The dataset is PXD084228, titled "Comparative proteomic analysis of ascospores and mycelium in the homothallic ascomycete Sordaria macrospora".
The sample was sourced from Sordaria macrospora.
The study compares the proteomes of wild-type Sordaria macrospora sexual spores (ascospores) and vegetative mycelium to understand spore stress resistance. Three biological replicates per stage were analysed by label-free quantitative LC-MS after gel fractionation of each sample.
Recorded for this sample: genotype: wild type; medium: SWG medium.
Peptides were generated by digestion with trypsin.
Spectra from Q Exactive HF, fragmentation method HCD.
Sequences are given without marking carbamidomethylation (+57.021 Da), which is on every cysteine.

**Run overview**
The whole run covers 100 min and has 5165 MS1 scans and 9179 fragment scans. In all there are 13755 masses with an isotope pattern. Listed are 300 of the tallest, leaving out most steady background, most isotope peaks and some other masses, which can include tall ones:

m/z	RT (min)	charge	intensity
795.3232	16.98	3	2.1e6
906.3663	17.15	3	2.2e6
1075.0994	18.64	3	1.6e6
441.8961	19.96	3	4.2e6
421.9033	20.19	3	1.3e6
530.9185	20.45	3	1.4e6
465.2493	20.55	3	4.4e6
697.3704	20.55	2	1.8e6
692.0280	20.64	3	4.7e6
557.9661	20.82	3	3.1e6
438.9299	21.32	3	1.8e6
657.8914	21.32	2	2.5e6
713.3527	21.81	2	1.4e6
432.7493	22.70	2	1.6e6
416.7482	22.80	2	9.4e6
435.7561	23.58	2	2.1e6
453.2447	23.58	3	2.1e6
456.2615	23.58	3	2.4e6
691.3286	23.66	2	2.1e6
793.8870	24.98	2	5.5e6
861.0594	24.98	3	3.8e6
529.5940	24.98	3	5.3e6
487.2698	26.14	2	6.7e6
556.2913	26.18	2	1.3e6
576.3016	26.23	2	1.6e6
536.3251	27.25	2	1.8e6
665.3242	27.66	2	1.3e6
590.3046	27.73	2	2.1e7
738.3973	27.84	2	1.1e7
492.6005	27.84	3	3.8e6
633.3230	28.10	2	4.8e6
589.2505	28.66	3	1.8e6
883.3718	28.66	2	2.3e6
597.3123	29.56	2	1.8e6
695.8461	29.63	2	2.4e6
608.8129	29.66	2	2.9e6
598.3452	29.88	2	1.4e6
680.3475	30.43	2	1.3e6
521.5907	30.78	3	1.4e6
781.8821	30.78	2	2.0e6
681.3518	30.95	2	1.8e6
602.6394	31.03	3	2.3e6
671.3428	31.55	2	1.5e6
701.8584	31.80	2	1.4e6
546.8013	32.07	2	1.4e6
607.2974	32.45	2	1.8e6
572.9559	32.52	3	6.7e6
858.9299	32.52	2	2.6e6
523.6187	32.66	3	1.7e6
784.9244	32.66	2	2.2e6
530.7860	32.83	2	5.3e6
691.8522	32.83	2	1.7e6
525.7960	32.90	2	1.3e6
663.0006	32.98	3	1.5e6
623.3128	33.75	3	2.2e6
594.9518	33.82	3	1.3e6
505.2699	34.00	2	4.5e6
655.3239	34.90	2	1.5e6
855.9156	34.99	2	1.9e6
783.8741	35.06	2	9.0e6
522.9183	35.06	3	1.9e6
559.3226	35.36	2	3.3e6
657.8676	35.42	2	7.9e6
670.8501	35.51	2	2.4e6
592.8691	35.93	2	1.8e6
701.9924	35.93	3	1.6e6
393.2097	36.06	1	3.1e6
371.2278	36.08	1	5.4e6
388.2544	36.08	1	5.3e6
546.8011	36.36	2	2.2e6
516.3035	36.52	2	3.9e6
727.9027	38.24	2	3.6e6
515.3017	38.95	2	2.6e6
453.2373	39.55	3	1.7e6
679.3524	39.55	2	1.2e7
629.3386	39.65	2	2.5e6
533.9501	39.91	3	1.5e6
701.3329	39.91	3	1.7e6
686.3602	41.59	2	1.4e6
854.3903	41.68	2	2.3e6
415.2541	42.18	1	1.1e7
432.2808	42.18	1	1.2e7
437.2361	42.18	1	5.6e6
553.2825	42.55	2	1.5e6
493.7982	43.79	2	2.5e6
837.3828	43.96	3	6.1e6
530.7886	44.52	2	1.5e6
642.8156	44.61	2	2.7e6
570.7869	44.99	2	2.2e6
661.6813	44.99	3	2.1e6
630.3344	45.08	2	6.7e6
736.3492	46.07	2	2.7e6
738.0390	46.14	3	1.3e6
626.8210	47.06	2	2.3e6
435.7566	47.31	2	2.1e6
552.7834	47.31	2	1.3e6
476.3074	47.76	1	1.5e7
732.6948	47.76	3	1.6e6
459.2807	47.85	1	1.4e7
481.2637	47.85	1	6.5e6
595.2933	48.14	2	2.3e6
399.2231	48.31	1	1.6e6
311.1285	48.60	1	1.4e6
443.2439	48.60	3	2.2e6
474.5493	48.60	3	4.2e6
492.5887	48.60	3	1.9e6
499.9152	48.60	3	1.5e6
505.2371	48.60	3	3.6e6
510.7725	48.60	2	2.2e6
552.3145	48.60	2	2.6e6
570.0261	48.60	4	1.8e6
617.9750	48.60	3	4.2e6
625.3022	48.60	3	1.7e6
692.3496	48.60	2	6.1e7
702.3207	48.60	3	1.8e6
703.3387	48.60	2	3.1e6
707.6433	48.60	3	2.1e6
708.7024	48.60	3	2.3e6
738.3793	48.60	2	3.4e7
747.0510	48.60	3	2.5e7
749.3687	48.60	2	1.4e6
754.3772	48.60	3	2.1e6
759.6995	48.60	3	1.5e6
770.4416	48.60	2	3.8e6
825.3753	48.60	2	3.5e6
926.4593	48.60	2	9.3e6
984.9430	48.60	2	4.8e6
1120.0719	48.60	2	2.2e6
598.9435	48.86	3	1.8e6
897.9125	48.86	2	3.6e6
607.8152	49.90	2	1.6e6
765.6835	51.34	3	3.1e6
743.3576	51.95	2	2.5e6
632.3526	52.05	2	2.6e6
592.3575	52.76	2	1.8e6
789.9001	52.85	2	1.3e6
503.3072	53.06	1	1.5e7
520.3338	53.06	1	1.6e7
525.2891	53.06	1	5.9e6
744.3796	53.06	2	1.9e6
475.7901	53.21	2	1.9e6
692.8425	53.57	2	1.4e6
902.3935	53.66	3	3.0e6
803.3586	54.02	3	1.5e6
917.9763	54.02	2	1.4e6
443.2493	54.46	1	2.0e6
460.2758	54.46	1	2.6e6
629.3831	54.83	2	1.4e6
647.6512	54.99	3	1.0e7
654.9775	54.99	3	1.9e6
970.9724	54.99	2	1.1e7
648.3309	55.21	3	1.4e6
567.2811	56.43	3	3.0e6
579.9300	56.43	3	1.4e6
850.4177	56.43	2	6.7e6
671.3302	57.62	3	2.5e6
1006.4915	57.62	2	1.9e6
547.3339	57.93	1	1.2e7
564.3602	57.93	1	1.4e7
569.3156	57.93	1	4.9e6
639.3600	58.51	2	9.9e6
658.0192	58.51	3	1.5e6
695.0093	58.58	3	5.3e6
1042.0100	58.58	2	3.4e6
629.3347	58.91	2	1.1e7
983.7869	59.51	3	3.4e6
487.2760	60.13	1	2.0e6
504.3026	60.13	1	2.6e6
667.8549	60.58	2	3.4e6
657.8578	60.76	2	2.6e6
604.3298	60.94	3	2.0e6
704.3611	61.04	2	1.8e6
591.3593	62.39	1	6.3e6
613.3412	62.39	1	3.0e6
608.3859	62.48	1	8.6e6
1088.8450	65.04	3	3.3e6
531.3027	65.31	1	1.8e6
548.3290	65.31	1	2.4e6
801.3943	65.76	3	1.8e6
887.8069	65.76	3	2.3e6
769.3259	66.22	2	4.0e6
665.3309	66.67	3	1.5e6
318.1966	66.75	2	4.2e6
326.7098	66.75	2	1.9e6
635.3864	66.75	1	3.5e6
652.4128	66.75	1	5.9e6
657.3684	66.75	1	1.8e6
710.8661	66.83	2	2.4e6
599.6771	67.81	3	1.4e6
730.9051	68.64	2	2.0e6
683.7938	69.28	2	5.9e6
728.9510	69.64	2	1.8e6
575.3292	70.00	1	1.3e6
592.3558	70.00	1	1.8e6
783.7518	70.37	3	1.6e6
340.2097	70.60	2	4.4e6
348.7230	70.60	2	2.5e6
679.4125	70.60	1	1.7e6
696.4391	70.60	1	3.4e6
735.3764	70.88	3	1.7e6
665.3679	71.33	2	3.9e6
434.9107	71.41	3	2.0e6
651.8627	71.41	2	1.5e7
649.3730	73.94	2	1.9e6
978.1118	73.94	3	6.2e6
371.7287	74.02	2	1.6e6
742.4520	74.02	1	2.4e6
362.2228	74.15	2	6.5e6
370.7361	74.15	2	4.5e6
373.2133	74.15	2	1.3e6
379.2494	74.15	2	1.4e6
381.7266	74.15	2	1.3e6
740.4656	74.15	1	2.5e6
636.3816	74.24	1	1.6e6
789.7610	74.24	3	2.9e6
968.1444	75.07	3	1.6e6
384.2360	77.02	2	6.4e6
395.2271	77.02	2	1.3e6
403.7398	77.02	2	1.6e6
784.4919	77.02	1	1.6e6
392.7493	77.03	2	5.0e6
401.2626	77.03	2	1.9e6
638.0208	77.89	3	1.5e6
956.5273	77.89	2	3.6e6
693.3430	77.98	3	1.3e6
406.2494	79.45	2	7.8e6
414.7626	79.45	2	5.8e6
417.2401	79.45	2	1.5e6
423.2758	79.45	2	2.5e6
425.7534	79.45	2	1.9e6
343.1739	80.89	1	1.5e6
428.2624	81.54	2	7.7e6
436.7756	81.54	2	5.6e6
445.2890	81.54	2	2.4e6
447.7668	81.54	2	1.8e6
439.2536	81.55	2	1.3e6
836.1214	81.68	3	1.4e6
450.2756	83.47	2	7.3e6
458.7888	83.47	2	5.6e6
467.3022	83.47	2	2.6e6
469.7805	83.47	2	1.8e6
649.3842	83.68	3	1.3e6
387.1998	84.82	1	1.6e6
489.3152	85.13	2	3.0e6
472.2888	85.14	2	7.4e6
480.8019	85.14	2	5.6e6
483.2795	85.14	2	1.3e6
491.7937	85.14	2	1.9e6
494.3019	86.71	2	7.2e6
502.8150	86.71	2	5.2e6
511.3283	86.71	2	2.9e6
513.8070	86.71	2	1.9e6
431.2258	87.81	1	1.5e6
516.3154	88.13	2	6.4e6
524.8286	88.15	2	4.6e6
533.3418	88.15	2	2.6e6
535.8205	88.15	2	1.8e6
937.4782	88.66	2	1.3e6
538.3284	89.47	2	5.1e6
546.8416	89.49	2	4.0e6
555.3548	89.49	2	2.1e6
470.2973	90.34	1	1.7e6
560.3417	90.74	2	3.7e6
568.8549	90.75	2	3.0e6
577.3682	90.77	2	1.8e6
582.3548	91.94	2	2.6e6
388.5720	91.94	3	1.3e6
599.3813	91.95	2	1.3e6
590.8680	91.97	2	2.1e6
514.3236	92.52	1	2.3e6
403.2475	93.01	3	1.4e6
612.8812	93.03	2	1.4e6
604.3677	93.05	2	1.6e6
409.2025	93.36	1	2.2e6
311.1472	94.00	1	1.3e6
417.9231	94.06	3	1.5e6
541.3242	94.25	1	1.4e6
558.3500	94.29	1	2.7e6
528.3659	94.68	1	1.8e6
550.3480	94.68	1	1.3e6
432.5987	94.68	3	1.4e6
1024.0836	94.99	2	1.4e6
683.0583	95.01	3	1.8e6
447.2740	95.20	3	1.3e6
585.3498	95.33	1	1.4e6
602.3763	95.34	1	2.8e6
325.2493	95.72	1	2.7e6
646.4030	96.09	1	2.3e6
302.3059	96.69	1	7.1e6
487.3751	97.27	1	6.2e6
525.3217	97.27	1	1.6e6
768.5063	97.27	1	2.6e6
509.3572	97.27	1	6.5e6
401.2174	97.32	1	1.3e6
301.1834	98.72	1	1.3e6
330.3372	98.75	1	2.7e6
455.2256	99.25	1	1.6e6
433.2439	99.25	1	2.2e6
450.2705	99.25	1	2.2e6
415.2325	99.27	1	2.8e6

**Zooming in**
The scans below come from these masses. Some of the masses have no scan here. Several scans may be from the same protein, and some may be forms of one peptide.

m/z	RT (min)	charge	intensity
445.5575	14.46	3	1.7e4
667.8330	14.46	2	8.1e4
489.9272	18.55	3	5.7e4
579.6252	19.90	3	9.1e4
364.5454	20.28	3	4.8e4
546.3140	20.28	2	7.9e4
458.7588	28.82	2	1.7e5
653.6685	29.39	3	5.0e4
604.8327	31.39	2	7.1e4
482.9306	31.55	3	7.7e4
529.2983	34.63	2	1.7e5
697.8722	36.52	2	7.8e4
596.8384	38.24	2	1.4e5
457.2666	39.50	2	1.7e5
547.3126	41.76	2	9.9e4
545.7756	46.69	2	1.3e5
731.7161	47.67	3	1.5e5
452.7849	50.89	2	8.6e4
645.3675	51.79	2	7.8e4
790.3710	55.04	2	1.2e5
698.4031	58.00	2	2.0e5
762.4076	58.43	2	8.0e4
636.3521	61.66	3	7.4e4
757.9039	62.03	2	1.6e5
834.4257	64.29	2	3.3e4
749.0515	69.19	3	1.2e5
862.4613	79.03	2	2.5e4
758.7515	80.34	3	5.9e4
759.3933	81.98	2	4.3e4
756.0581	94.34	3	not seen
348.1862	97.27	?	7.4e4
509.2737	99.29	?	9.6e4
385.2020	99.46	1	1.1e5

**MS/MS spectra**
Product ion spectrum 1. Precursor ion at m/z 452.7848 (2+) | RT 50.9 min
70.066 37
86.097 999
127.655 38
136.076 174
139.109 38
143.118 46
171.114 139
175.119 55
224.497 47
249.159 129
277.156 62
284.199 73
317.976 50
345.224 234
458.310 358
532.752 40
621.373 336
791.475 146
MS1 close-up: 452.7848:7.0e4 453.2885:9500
Ranking:
* LGLYILGR, 99%
Marked peaks: 175.119 [y1+], 345.224 [y3+], 458.310 [y4+], 621.373 [y5+], 791.475 [y7+], 171.114 [b2+], 284.199 [b3+], 143.118 [a2+], 249.159 [int(LY-CO)], 277.156 [int(LY)], 86.097 [immonium L/I], 136.076 [immonium Y]

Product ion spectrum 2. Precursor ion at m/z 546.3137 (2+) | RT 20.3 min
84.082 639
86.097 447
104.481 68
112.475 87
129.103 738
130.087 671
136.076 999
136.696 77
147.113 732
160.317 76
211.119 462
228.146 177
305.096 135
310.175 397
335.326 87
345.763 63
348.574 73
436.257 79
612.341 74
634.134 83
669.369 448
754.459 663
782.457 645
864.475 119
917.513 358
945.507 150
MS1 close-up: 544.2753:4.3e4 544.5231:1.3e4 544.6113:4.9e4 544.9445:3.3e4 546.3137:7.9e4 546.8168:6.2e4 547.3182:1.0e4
Ranking:
* ARPSISGLYK, 99%
Marked peaks: 147.113 [y1+], 310.175 [y2+], 864.475 [y8+], 228.146 [b2+], 612.341 [b6+], 669.369 [b7+], 782.457 [b8+], 945.507 [b9+], 129.103 [y1-H2O+], 130.087 [y1-NH3+], 211.119 [b2-NH3+], 754.459 [a8+], 84.082 [immonium K-NH3], 86.097 [immonium L/I], 136.076 [immonium Y]

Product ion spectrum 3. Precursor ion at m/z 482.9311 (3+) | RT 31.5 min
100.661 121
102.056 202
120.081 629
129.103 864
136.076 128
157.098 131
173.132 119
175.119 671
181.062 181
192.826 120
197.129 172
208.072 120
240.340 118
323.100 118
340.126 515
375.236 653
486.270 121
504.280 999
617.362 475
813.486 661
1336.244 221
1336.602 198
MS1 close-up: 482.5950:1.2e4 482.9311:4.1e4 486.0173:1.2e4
Ranking:
* ENNFKPVLESIR with an M+1 precursor, 90%
Marked peaks: 175.119 [y1+], 375.236 [y3+], 504.280 [y4+], 617.362 [y5+], 813.486 [y7+], 486.270 [y4-H2O+], 340.126 [b3-H2O+], 102.056 [a1+], 197.129 [int(PV)], 120.081 [immonium F]

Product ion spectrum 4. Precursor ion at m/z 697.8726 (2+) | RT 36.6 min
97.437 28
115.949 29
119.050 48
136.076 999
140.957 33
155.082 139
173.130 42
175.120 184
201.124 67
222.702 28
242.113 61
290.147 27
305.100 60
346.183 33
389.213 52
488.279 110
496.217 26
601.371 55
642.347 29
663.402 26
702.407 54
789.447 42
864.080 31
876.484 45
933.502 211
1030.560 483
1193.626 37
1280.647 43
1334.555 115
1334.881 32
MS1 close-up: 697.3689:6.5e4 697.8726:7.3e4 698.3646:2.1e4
Ranking:
* ISYPGSSTLVVDR with an M+1 precursor, 99%
Marked peaks: 175.120 [y1+], 290.147 [y2+], 389.213 [y3+], 488.279 [y4+], 601.371 [y5+], 702.407 [y6+], 789.447 [y7+], 876.484 [y8+], 933.502 [y9+], 1030.560 [y10+], 1193.626 [y11+], 1280.647 [y12+], 201.124 [b2+], 173.130 [a2+], 155.082 [int(PG)], 242.113 [int(PGS)], 136.076 [immonium Y]

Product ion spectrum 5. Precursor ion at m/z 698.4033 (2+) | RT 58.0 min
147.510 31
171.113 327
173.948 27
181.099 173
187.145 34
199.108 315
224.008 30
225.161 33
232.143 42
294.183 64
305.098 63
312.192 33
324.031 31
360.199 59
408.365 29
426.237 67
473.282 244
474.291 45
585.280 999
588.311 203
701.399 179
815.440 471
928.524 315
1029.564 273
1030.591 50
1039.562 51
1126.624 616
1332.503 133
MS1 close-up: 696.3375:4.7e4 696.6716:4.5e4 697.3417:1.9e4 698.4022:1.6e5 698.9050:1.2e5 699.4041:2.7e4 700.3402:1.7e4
Ranking:
* LGVPTINLDLQGR, 99%
Marked peaks: 232.143 [y2+], 360.199 [y3+], 473.282 [y4+], 588.311 [y5+], 701.399 [y6+], 815.440 [y7+], 928.524 [y8+], 1029.564 [y9+], 1126.624 [y10+], 171.113 [b2+], 181.099 [int(PT-H2O)], 199.108 [int(PT)], 294.183 [int(PTI-H2O)], 312.192 [int(PTI)], 426.237 [int(PTIN)]

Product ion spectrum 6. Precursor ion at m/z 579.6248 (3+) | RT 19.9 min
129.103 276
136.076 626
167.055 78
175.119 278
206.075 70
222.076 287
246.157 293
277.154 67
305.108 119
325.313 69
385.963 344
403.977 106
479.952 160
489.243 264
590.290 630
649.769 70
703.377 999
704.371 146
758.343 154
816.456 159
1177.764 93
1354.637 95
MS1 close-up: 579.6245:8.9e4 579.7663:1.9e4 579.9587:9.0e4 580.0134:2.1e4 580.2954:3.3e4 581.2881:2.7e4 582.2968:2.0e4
Ranking:
* DRDKENYLLTNEAR, 99%
Marked peaks: 175.119 [y1+], 246.157 [y2+], 489.243 [y4+], 590.290 [y5+], 703.377 [y6+], 816.456 [y7+], 758.343 [b6+], 277.154 [int(YL)], 136.076 [immonium Y]

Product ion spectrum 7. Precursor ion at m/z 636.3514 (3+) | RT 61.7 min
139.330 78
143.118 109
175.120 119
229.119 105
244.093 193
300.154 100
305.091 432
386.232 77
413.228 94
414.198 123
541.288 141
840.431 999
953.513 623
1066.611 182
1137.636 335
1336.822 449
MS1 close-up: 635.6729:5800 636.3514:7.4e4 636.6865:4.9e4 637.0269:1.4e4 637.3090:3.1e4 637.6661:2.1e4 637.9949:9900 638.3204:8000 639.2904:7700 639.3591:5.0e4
Ranking:
* SGVGLQDIAILGELQHTR, 90%
Marked peaks: 175.120 [y1+], 413.228 [y3+], 541.288 [y4+], 840.431 [y7+], 953.513 [y8+], 1066.611 [y9+], 1137.636 [y10+], 229.119 [int(DI)], 244.093 [int(QD)], 300.154 [int(DIA)], 414.198 [int(GLQD)]

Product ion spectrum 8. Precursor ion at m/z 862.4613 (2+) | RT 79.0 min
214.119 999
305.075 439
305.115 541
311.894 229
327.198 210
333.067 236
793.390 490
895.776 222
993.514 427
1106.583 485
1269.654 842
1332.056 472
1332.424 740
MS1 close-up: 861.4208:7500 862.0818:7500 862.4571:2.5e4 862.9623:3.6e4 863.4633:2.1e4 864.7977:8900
Ranking:
* VNLQYLTVGDFLWR, 90%
Marked peaks: 793.390 [y6+], 993.514 [y8+], 1106.583 [y9+], 1269.654 [y10+], 214.119 [b2+], 327.198 [b3+]

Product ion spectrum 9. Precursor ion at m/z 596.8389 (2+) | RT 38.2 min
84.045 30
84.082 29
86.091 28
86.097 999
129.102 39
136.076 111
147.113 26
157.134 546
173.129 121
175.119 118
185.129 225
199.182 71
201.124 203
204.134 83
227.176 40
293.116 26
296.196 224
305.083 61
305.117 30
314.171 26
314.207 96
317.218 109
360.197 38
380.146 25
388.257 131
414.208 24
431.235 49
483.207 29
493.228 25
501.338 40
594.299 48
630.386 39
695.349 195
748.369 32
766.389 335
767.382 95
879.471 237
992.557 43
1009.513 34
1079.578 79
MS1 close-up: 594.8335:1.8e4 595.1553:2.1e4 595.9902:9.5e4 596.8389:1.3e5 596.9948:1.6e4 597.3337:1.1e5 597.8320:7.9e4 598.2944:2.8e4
Ranking:
* ISILATYAGQR, 99%
Marked peaks: 175.119 [y1+], 360.197 [y3+], 431.235 [y4+], 594.299 [y5+], 695.349 [y6+], 766.389 [y7+], 879.471 [y8+], 992.557 [y9+], 1079.578 [y10+], 201.124 [b2+], 314.207 [b3+], 414.208 [y4-NH3+], 748.369 [y7-H2O+], 296.196 [b3-H2O+], 173.129 [a2+], 199.182 [int(IL-CO)], 227.176 [int(IL)], 84.045 [immonium Q-NH3], 86.097 [immonium L/I], 136.076 [immonium Y]
Probably co-isolated: AIESYEIALGK [z=2] - 147.113 [y1+], 185.129 [b2+], 204.134 [y2+], 314.171 [b3+], 317.218 [y3+], 388.257 [y4+], 501.338 [y5+], 630.386 [y6+], 1009.513 [y9+]

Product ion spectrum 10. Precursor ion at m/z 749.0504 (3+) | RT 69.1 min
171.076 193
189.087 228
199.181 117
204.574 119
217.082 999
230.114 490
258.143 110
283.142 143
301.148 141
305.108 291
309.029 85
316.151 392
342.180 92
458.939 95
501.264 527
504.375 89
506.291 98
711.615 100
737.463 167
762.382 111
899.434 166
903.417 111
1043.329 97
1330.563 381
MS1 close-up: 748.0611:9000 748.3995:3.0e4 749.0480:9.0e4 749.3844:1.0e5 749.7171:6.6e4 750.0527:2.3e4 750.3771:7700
Ranking:
* TDVATQIINNIYHNFPEQK, 90%
Marked peaks: 501.264 [y4+], 762.382 [y6+], 899.434 [y7+], 217.082 [b2+], 316.151 [b3+], 258.143 [y2-NH3+], 189.087 [a2+], 230.114 [int(TQ)], 342.180 [int(INN)]

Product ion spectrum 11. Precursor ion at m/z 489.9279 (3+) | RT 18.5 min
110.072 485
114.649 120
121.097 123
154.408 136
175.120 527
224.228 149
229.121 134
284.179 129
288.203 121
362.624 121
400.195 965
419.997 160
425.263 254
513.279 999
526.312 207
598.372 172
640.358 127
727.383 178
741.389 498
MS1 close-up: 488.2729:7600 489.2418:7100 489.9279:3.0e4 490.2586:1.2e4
Ranking:
* RNELLDSNTHLR, 99%
Marked peaks: 175.120 [y1+], 288.203 [y2+], 425.263 [y3+], 526.312 [y4+], 640.358 [y5+], 727.383 [y6+], 400.195 [b3+], 513.279 [b4+], 741.389 [b6+], 229.121 [int(LD)], 110.072 [immonium H]

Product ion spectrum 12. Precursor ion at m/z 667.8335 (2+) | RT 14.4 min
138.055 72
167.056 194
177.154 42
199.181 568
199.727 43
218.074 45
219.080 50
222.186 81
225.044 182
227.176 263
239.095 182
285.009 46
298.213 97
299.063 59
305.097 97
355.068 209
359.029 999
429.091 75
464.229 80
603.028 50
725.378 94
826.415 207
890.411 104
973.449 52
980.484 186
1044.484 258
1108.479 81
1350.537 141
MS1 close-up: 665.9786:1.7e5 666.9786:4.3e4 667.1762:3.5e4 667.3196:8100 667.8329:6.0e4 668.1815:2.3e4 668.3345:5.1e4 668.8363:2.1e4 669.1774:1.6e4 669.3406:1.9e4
Ranking:
* IIAM[Oxidation]TSTHAAM[Oxidation]R, 90%
Marked peaks: 464.229 [y4+], 890.411 [y8+], 1108.479 [y10+], 227.176 [b2+], 298.213 [b3+], 826.415 [y8-CH4SO+], 973.449 [y9-CH4SO+], 1044.484 [y10-CH4SO+], 199.181 [a2+]

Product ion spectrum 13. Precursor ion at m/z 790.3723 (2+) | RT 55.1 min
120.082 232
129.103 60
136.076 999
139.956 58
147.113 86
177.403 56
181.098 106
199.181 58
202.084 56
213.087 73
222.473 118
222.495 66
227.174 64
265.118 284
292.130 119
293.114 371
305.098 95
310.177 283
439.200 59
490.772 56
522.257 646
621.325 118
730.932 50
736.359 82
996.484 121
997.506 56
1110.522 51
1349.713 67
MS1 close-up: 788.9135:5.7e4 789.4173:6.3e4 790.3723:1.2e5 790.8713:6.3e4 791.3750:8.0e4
Ranking:
* YEYQFIDVPDYK, 99%
Marked peaks: 147.113 [y1+], 310.177 [y2+], 522.257 [y4+], 621.325 [y5+], 736.359 [y6+], 293.114 [b2+], 129.103 [y1-H2O+], 265.118 [a2+], 213.087 [int(PD)], 292.130 [int(YQ)], 439.200 [int(YQF)], 120.082 [immonium F], 136.076 [immonium Y]

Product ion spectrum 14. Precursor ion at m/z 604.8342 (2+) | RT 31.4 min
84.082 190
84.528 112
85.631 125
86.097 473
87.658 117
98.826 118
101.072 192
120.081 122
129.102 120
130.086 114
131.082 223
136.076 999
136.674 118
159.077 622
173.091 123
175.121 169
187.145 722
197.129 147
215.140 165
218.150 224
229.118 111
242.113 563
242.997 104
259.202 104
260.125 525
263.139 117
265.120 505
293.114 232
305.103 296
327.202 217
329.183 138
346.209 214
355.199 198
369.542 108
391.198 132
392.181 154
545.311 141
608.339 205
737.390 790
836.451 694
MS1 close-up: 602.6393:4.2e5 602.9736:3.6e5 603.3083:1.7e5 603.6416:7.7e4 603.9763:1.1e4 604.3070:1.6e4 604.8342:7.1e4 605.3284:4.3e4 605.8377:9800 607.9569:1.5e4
Ranking:
* SATLVEYVQAK, 99%
Marked peaks: 218.150 [y2+], 346.209 [y3+], 608.339 [y5+], 737.390 [y6+], 836.451 [y7+], 159.077 [b2+], 260.125 [b3+], 129.102 [y1-H2O+], 130.086 [y1-NH3+], 329.183 [y3-NH3+], 242.113 [b3-H2O+], 355.199 [b4-H2O+], 131.082 [a2+], 173.091 [int(AT)], 187.145 [int(TL-CO)], 197.129 [int(TL-H2O)], 215.140 [int(TL)], 229.118 [int(VE)], 263.139 [int(YV)], 265.120 [int(EY-CO)], 293.114 [int(EY)], 391.198 [int(YVQ)], 392.181 [int(VEY)], 84.082 [immonium K-NH3], 86.097 [immonium L/I], 101.072 [immonium Q], 136.076 [immonium Y]

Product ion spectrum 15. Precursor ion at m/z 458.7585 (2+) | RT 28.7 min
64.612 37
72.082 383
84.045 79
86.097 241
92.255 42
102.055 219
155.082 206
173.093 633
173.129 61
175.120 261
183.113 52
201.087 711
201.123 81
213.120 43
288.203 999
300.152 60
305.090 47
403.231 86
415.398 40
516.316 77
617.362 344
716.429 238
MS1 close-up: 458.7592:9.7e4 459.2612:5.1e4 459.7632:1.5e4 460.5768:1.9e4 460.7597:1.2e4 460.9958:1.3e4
Ranking:
* AEVTIDLR, 99%
Marked peaks: 175.120 [y1+], 288.203 [y2+], 403.231 [y3+], 516.316 [y4+], 617.362 [y5+], 716.429 [y6+], 201.087 [b2+], 300.152 [b3+], 173.093 [a2+], 173.129 [int(VT-CO)], 183.113 [int(VT-H2O)], 201.123 [int(VT)], 72.082 [immonium V], 84.045 [immonium E-H2O], 86.097 [immonium L/I], 102.055 [immonium E]

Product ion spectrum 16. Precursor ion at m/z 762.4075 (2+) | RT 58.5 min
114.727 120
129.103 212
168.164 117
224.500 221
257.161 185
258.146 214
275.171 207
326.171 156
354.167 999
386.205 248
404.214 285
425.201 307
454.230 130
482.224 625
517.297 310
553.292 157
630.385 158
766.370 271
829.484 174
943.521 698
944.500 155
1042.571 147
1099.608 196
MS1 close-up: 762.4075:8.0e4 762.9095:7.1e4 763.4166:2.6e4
Ranking:
* [Gln->pyro-Glu]-QELAGVNAQLIEQK, 99%
Marked peaks: 275.171 [y2+], 404.214 [y3+], 517.297 [y4+], 630.385 [y5+], 829.484 [y7+], 943.521 [y8+], 1099.608 [y10+], 354.167 [b3+], 425.201 [b4+], 482.224 [b5+], 766.370 [b8+], 129.103 [y1-H2O+], 257.161 [y2-H2O+], 258.146 [y2-NH3+], 386.205 [y3-H2O+], 326.171 [a3+], 454.230 [a5+]

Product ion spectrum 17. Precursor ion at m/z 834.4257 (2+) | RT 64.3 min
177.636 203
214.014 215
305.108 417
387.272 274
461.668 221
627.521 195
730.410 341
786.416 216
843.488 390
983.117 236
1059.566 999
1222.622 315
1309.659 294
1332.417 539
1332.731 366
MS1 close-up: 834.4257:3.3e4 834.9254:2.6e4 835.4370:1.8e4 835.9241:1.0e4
Ranking:
* LGTSSYSELVEDVIR, 90%
Marked peaks: 387.272 [y3+], 730.410 [y6+], 843.488 [y7+], 1059.566 [y9+], 1222.622 [y10+], 1309.659 [y11+]

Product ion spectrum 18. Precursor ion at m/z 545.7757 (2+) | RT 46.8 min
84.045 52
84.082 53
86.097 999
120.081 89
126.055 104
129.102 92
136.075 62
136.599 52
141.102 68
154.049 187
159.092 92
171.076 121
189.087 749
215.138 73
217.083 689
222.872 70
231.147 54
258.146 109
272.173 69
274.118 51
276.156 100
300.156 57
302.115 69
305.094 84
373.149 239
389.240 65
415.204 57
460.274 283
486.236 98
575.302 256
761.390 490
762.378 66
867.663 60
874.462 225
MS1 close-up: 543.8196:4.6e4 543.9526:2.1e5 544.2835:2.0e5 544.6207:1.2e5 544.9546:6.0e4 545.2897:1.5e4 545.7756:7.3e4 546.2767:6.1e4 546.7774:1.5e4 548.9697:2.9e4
Ranking:
* SEIWDALEK, 99%
Marked peaks: 276.156 [y2+], 389.240 [y3+], 460.274 [y4+], 575.302 [y5+], 761.390 [y6+], 874.462 [y7+], 217.083 [b2+], 129.102 [y1-H2O+], 258.146 [y2-H2O+], 189.087 [a2+], 274.118 [int(WD-CO)], 300.156 [int(DAL)], 302.115 [int(WD)], 373.149 [int(WDA)], 486.236 [int(IWDA)], 84.045 [immonium E-H2O], 84.082 [immonium K-NH3], 86.097 [immonium L/I], 159.092 [immonium W]

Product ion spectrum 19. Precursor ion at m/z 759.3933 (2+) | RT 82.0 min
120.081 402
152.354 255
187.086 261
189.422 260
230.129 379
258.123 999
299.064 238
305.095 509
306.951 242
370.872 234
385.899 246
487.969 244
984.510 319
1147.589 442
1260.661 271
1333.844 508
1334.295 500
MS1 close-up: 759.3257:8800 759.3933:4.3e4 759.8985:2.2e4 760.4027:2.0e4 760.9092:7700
Ranking:
* AWLYSSVLEFFR, 85%
Marked peaks: 984.510 [y8+], 1147.589 [y9+], 1260.661 [y10+], 258.123 [b2+], 230.129 [a2+], 120.081 [immonium F]

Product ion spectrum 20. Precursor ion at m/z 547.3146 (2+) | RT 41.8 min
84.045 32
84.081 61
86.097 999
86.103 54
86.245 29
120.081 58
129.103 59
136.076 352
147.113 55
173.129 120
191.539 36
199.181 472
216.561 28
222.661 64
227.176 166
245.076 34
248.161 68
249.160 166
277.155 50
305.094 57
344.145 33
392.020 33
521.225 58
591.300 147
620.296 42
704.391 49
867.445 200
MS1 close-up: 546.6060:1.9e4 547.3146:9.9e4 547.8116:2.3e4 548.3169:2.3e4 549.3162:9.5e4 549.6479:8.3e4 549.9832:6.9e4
Ranking:
* LLYIDEVTK, 99%
Marked peaks: 147.113 [y1+], 248.161 [y2+], 591.300 [y5+], 704.391 [y6+], 867.445 [y7+], 227.176 [b2+], 129.103 [y1-H2O+], 199.181 [a2+], 245.076 [int(DE)], 249.160 [int(LY-CO)], 277.155 [int(LY)], 344.145 [int(DEV)], 521.225 [int(YIDE)], 84.045 [immonium E-H2O], 84.081 [immonium K-NH3], 86.097 [immonium L/I], 136.076 [immonium Y]

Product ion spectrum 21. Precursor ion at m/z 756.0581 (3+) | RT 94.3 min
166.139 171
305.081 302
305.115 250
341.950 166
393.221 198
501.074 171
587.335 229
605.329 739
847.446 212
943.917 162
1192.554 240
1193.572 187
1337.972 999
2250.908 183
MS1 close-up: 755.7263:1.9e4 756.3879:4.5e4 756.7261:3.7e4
Ranking:
* SDLFGLLDVLTDEELTELSR with an M+1 precursor, 60%
Marked peaks: 605.329 [y5+], 847.446 [y7+], 1192.554 [y10+]

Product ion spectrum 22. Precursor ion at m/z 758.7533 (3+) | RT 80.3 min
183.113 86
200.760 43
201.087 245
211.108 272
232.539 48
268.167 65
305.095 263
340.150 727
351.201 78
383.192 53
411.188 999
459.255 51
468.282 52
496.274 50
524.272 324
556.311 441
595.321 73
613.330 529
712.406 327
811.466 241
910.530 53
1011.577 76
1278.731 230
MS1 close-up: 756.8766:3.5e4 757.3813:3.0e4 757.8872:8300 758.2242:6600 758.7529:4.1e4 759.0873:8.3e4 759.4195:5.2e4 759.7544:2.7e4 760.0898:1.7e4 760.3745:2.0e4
Ranking:
* [Gln->pyro-Glu]-QVEAIISGSQPGLTVVVGPPGTGK, 99%
Marked peaks: 459.255 [y5+], 556.311 [y6+], 613.330 [y7+], 712.406 [y8+], 811.466 [y9+], 910.530 [y10+], 1011.577 [y11+], 1278.731 [y14+], 211.108 [b2+], 340.150 [b3+], 411.188 [b4+], 524.272 [b5+], 595.321 [y7-H2O+], 183.113 [a2+], 383.192 [a4+], 496.274 [a5+], 201.087 [int(EA)], 268.167 [int(PGL)], 351.201 [int(VGPP)], 468.282 [int(PGLTV)]

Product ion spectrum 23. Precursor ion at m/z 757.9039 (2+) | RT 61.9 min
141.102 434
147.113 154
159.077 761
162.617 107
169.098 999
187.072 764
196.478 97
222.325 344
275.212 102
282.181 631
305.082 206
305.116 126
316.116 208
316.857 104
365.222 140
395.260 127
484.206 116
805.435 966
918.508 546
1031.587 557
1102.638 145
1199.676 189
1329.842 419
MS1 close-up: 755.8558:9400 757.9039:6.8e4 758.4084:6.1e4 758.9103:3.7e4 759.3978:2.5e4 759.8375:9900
Ranking:
* DAEPALISEIETVK, 99%
Marked peaks: 147.113 [y1+], 805.435 [y7+], 918.508 [y8+], 1031.587 [y9+], 1102.638 [y10+], 1199.676 [y11+], 187.072 [b2+], 316.116 [b3+], 484.206 [b5+], 159.077 [a2+], 141.102 [int(PA-CO)], 169.098 [int(PA)], 282.181 [int(PAL)]

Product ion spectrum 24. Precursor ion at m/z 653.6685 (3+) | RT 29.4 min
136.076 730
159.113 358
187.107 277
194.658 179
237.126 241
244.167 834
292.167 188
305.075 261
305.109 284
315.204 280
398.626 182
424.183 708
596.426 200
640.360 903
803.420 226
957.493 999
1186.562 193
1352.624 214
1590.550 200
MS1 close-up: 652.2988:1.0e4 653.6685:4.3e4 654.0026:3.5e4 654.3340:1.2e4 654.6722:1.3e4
Ranking:
* VSTYKPPNN[Deamidated]GPYPIDAPK, 80%
* VSTYKPPN[Deamidated]NGPYPIDAPK, 5%
Marked peaks (top candidate): 244.167 [y2+], 315.204 [y3+], 640.360 [y6+], 803.420 [y7+], 957.493 [y9+], 1186.562 [y11+], 187.107 [b2+], 159.113 [a2+], 136.076 [immonium Y]

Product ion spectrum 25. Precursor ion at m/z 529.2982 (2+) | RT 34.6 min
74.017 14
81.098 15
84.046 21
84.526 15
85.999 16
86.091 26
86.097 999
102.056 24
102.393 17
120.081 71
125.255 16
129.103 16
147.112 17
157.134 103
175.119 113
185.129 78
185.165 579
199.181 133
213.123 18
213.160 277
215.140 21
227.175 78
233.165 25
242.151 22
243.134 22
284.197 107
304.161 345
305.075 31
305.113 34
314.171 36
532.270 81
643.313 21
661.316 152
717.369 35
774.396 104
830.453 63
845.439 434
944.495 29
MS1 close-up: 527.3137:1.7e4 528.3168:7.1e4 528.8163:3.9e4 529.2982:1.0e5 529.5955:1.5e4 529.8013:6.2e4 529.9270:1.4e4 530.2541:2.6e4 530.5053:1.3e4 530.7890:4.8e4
Ranking:
* IVALEIDER, 99%
Marked peaks: 175.119 [y1+], 304.161 [y2+], 532.270 [y4+], 661.316 [y5+], 774.396 [y6+], 845.439 [y7+], 944.495 [y8+], 213.160 [b2+], 284.197 [b3+], 643.313 [y5-H2O+], 185.165 [a2+], 157.134 [int(AL-CO)], 185.129 [int(AL)], 215.140 [int(LE-CO)], 243.134 [int(LE)], 314.171 [int(ALE)], 86.097 [immonium L/I], 102.056 [immonium E]

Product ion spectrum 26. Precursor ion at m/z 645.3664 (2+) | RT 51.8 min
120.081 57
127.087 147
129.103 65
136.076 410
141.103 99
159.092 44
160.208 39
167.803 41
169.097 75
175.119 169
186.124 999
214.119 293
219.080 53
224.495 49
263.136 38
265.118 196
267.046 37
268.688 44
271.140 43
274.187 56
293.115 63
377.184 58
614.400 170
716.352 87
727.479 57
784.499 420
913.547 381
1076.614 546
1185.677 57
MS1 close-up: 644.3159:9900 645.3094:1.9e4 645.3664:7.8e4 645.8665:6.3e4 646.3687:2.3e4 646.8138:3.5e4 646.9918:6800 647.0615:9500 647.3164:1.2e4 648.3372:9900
Ranking:
* NVYEGINLIVR, 99%
Marked peaks: 175.119 [y1+], 274.187 [y2+], 614.400 [y5+], 727.479 [y6+], 784.499 [y7+], 913.547 [y8+], 1076.614 [y9+], 214.119 [b2+], 377.184 [b3+], 186.124 [a2+], 265.118 [int(YE-CO)], 293.115 [int(YE)], 136.076 [immonium Y]

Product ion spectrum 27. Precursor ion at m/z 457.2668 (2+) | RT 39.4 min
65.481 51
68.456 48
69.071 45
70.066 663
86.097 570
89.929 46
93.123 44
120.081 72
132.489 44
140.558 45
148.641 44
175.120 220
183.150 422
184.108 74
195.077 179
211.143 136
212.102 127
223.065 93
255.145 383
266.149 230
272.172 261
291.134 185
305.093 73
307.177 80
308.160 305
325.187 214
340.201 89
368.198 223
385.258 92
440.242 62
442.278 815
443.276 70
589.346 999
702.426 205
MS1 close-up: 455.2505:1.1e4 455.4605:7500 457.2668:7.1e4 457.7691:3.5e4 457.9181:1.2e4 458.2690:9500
Ranking:
* NPIFGLPR, 99%
Marked peaks: 175.120 [y1+], 272.172 [y2+], 385.258 [y3+], 442.278 [y4+], 589.346 [y5+], 702.426 [y6+], 212.102 [b2+], 325.187 [b3+], 255.145 [y2-NH3+], 195.077 [b2-NH3+], 307.177 [b3-H2O+], 308.160 [b3-NH3+], 184.108 [a2+], 183.150 [int(PI-CO)], 211.143 [int(PI)], 70.066 [immonium P], 86.097 [immonium L/I], 120.081 [immonium F]

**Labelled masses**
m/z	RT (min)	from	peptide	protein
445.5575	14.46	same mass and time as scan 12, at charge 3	IIAM[Oxidation]TSTHAAM[Oxidation]R	Pre-mRNA-splicing factor (A0A8S8ZTB4)
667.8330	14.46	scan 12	IIAM[Oxidation]TSTHAAM[Oxidation]R	Pre-mRNA-splicing factor (A0A8S8ZTB4)
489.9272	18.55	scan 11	RNELLDSNTHLR	Pre-mRNA-splicing factor (A0A8S8ZTB4)
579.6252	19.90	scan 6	DRDKENYLLTNEAR	Pre-mRNA-splicing factor (A0A8S8ZTB4)
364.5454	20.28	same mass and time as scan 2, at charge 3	ARPSISGLYK	Pre-mRNA-splicing factor (A0A8S8ZTB4)
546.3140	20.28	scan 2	ARPSISGLYK	Pre-mRNA-splicing factor (A0A8S8ZTB4)
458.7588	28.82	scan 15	AEVTIDLR	Pre-mRNA-splicing factor (A0A8S8ZTB4)
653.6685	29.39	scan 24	VSTYKPPNN[Deamidated]GPYPIDAPK (uncertain)	Pre-mRNA-splicing factor (A0A8S8ZTB4)
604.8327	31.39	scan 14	SATLVEYVQAK	DNA damage-binding protein 1 (A0A8S8ZEN6)
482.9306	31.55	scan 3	ENNFKPVLESIR with an M+1 precursor	Pre-mRNA-splicing factor (A0A8S8ZTB4)
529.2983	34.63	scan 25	IVALEIDER	Pre-mRNA-splicing factor (A0A8S8ZTB4)
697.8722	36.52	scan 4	ISYPGSSTLVVDR with an M+1 precursor	Pre-mRNA-splicing factor (A0A8S8ZTB4)
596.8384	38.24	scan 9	ISILATYAGQR	Pre-mRNA-splicing factor (A0A8S8ZTB4)
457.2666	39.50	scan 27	NPIFGLPR	Pre-mRNA-splicing factor (A0A8S8ZTB4)
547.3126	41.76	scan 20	LLYIDEVTK	DNA damage-binding protein 1 (A0A8S8ZEN6)
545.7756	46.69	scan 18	SEIWDALEK	Pre-mRNA-splicing factor (A0A8S8ZTB4)
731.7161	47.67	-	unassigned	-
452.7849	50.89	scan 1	LGLYILGR	Pre-mRNA-splicing factor (A0A8S8ZTB4)
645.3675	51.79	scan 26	NVYEGINLIVR	Pre-mRNA-splicing factor (A0A8S8ZTB4)
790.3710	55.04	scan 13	YEYQFIDVPDYK	Pre-mRNA-splicing factor (A0A8S8ZTB4)
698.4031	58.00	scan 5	LGVPTINLDLQGR	Pre-mRNA-splicing factor (A0A8S8ZTB4)
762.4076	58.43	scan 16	[Gln->pyro-Glu]-QELAGVNAQLIEQK	histidine kinase (A0A8S8ZHC5)
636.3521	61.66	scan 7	SGVGLQDIAILGELQHTR	DNA damage-binding protein 1 (A0A8S8ZEN6)
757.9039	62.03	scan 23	DAEPALISEIETVK	Pre-mRNA-splicing factor (A0A8S8ZTB4)
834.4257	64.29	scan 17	LGTSSYSELVEDVIR	DNA damage-binding protein 1 (A0A8S8ZEN6)
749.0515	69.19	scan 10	TDVATQIINNIYHNFPEQK	Pre-mRNA-splicing factor (A0A8S8ZTB4)
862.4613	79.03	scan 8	VNLQYLTVGDFLWR	Pre-mRNA-splicing factor (A0A8S8ZTB4)
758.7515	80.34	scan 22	[Gln->pyro-Glu]-QVEAIISGSQPGLTVVVGPPGTGK	Pre-mRNA-splicing factor (A0A8S8ZTB4)
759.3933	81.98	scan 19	AWLYSSVLEFFR	Pre-mRNA-splicing factor (A0A8S8ZTB4)
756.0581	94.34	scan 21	SDLFGLLDVLTDEELTELSR with an M+1 precursor (uncertain)	Pre-mRNA-splicing factor (A0A8S8ZTB4), if the peptide is right
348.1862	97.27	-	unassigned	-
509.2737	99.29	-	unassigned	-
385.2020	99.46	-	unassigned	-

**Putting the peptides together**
- Scans 1, 2, 3, 4, 5, 6, 8, 9, 10, 11, 12, 13, 15, 18, 19, 22, 23, 24, 25, 26 and 27: 21 peptides of Pre-mRNA-splicing factor (SMACR_02141, A0A8S8ZTB4). These scans cover residues 64-72, 185-196, 222-233, 386-398, 453-466, 535-542, 644-654, 659-670, 766-797, 807-849, 867-875, 1019-1044, 1125-1147, 1174-1185, 1223-1233, 1247-1254 and 1298-1305 of its 1434 residues. Scan 21 may belong here too.
- Scans 7, 14, 17 and 20: 4 peptides of DNA damage-binding protein 1 (SMACR_04731, A0A8S8ZEN6). These scans cover residues 268-276, 428-445, 812-826 and 948-958 of its 1158 residues.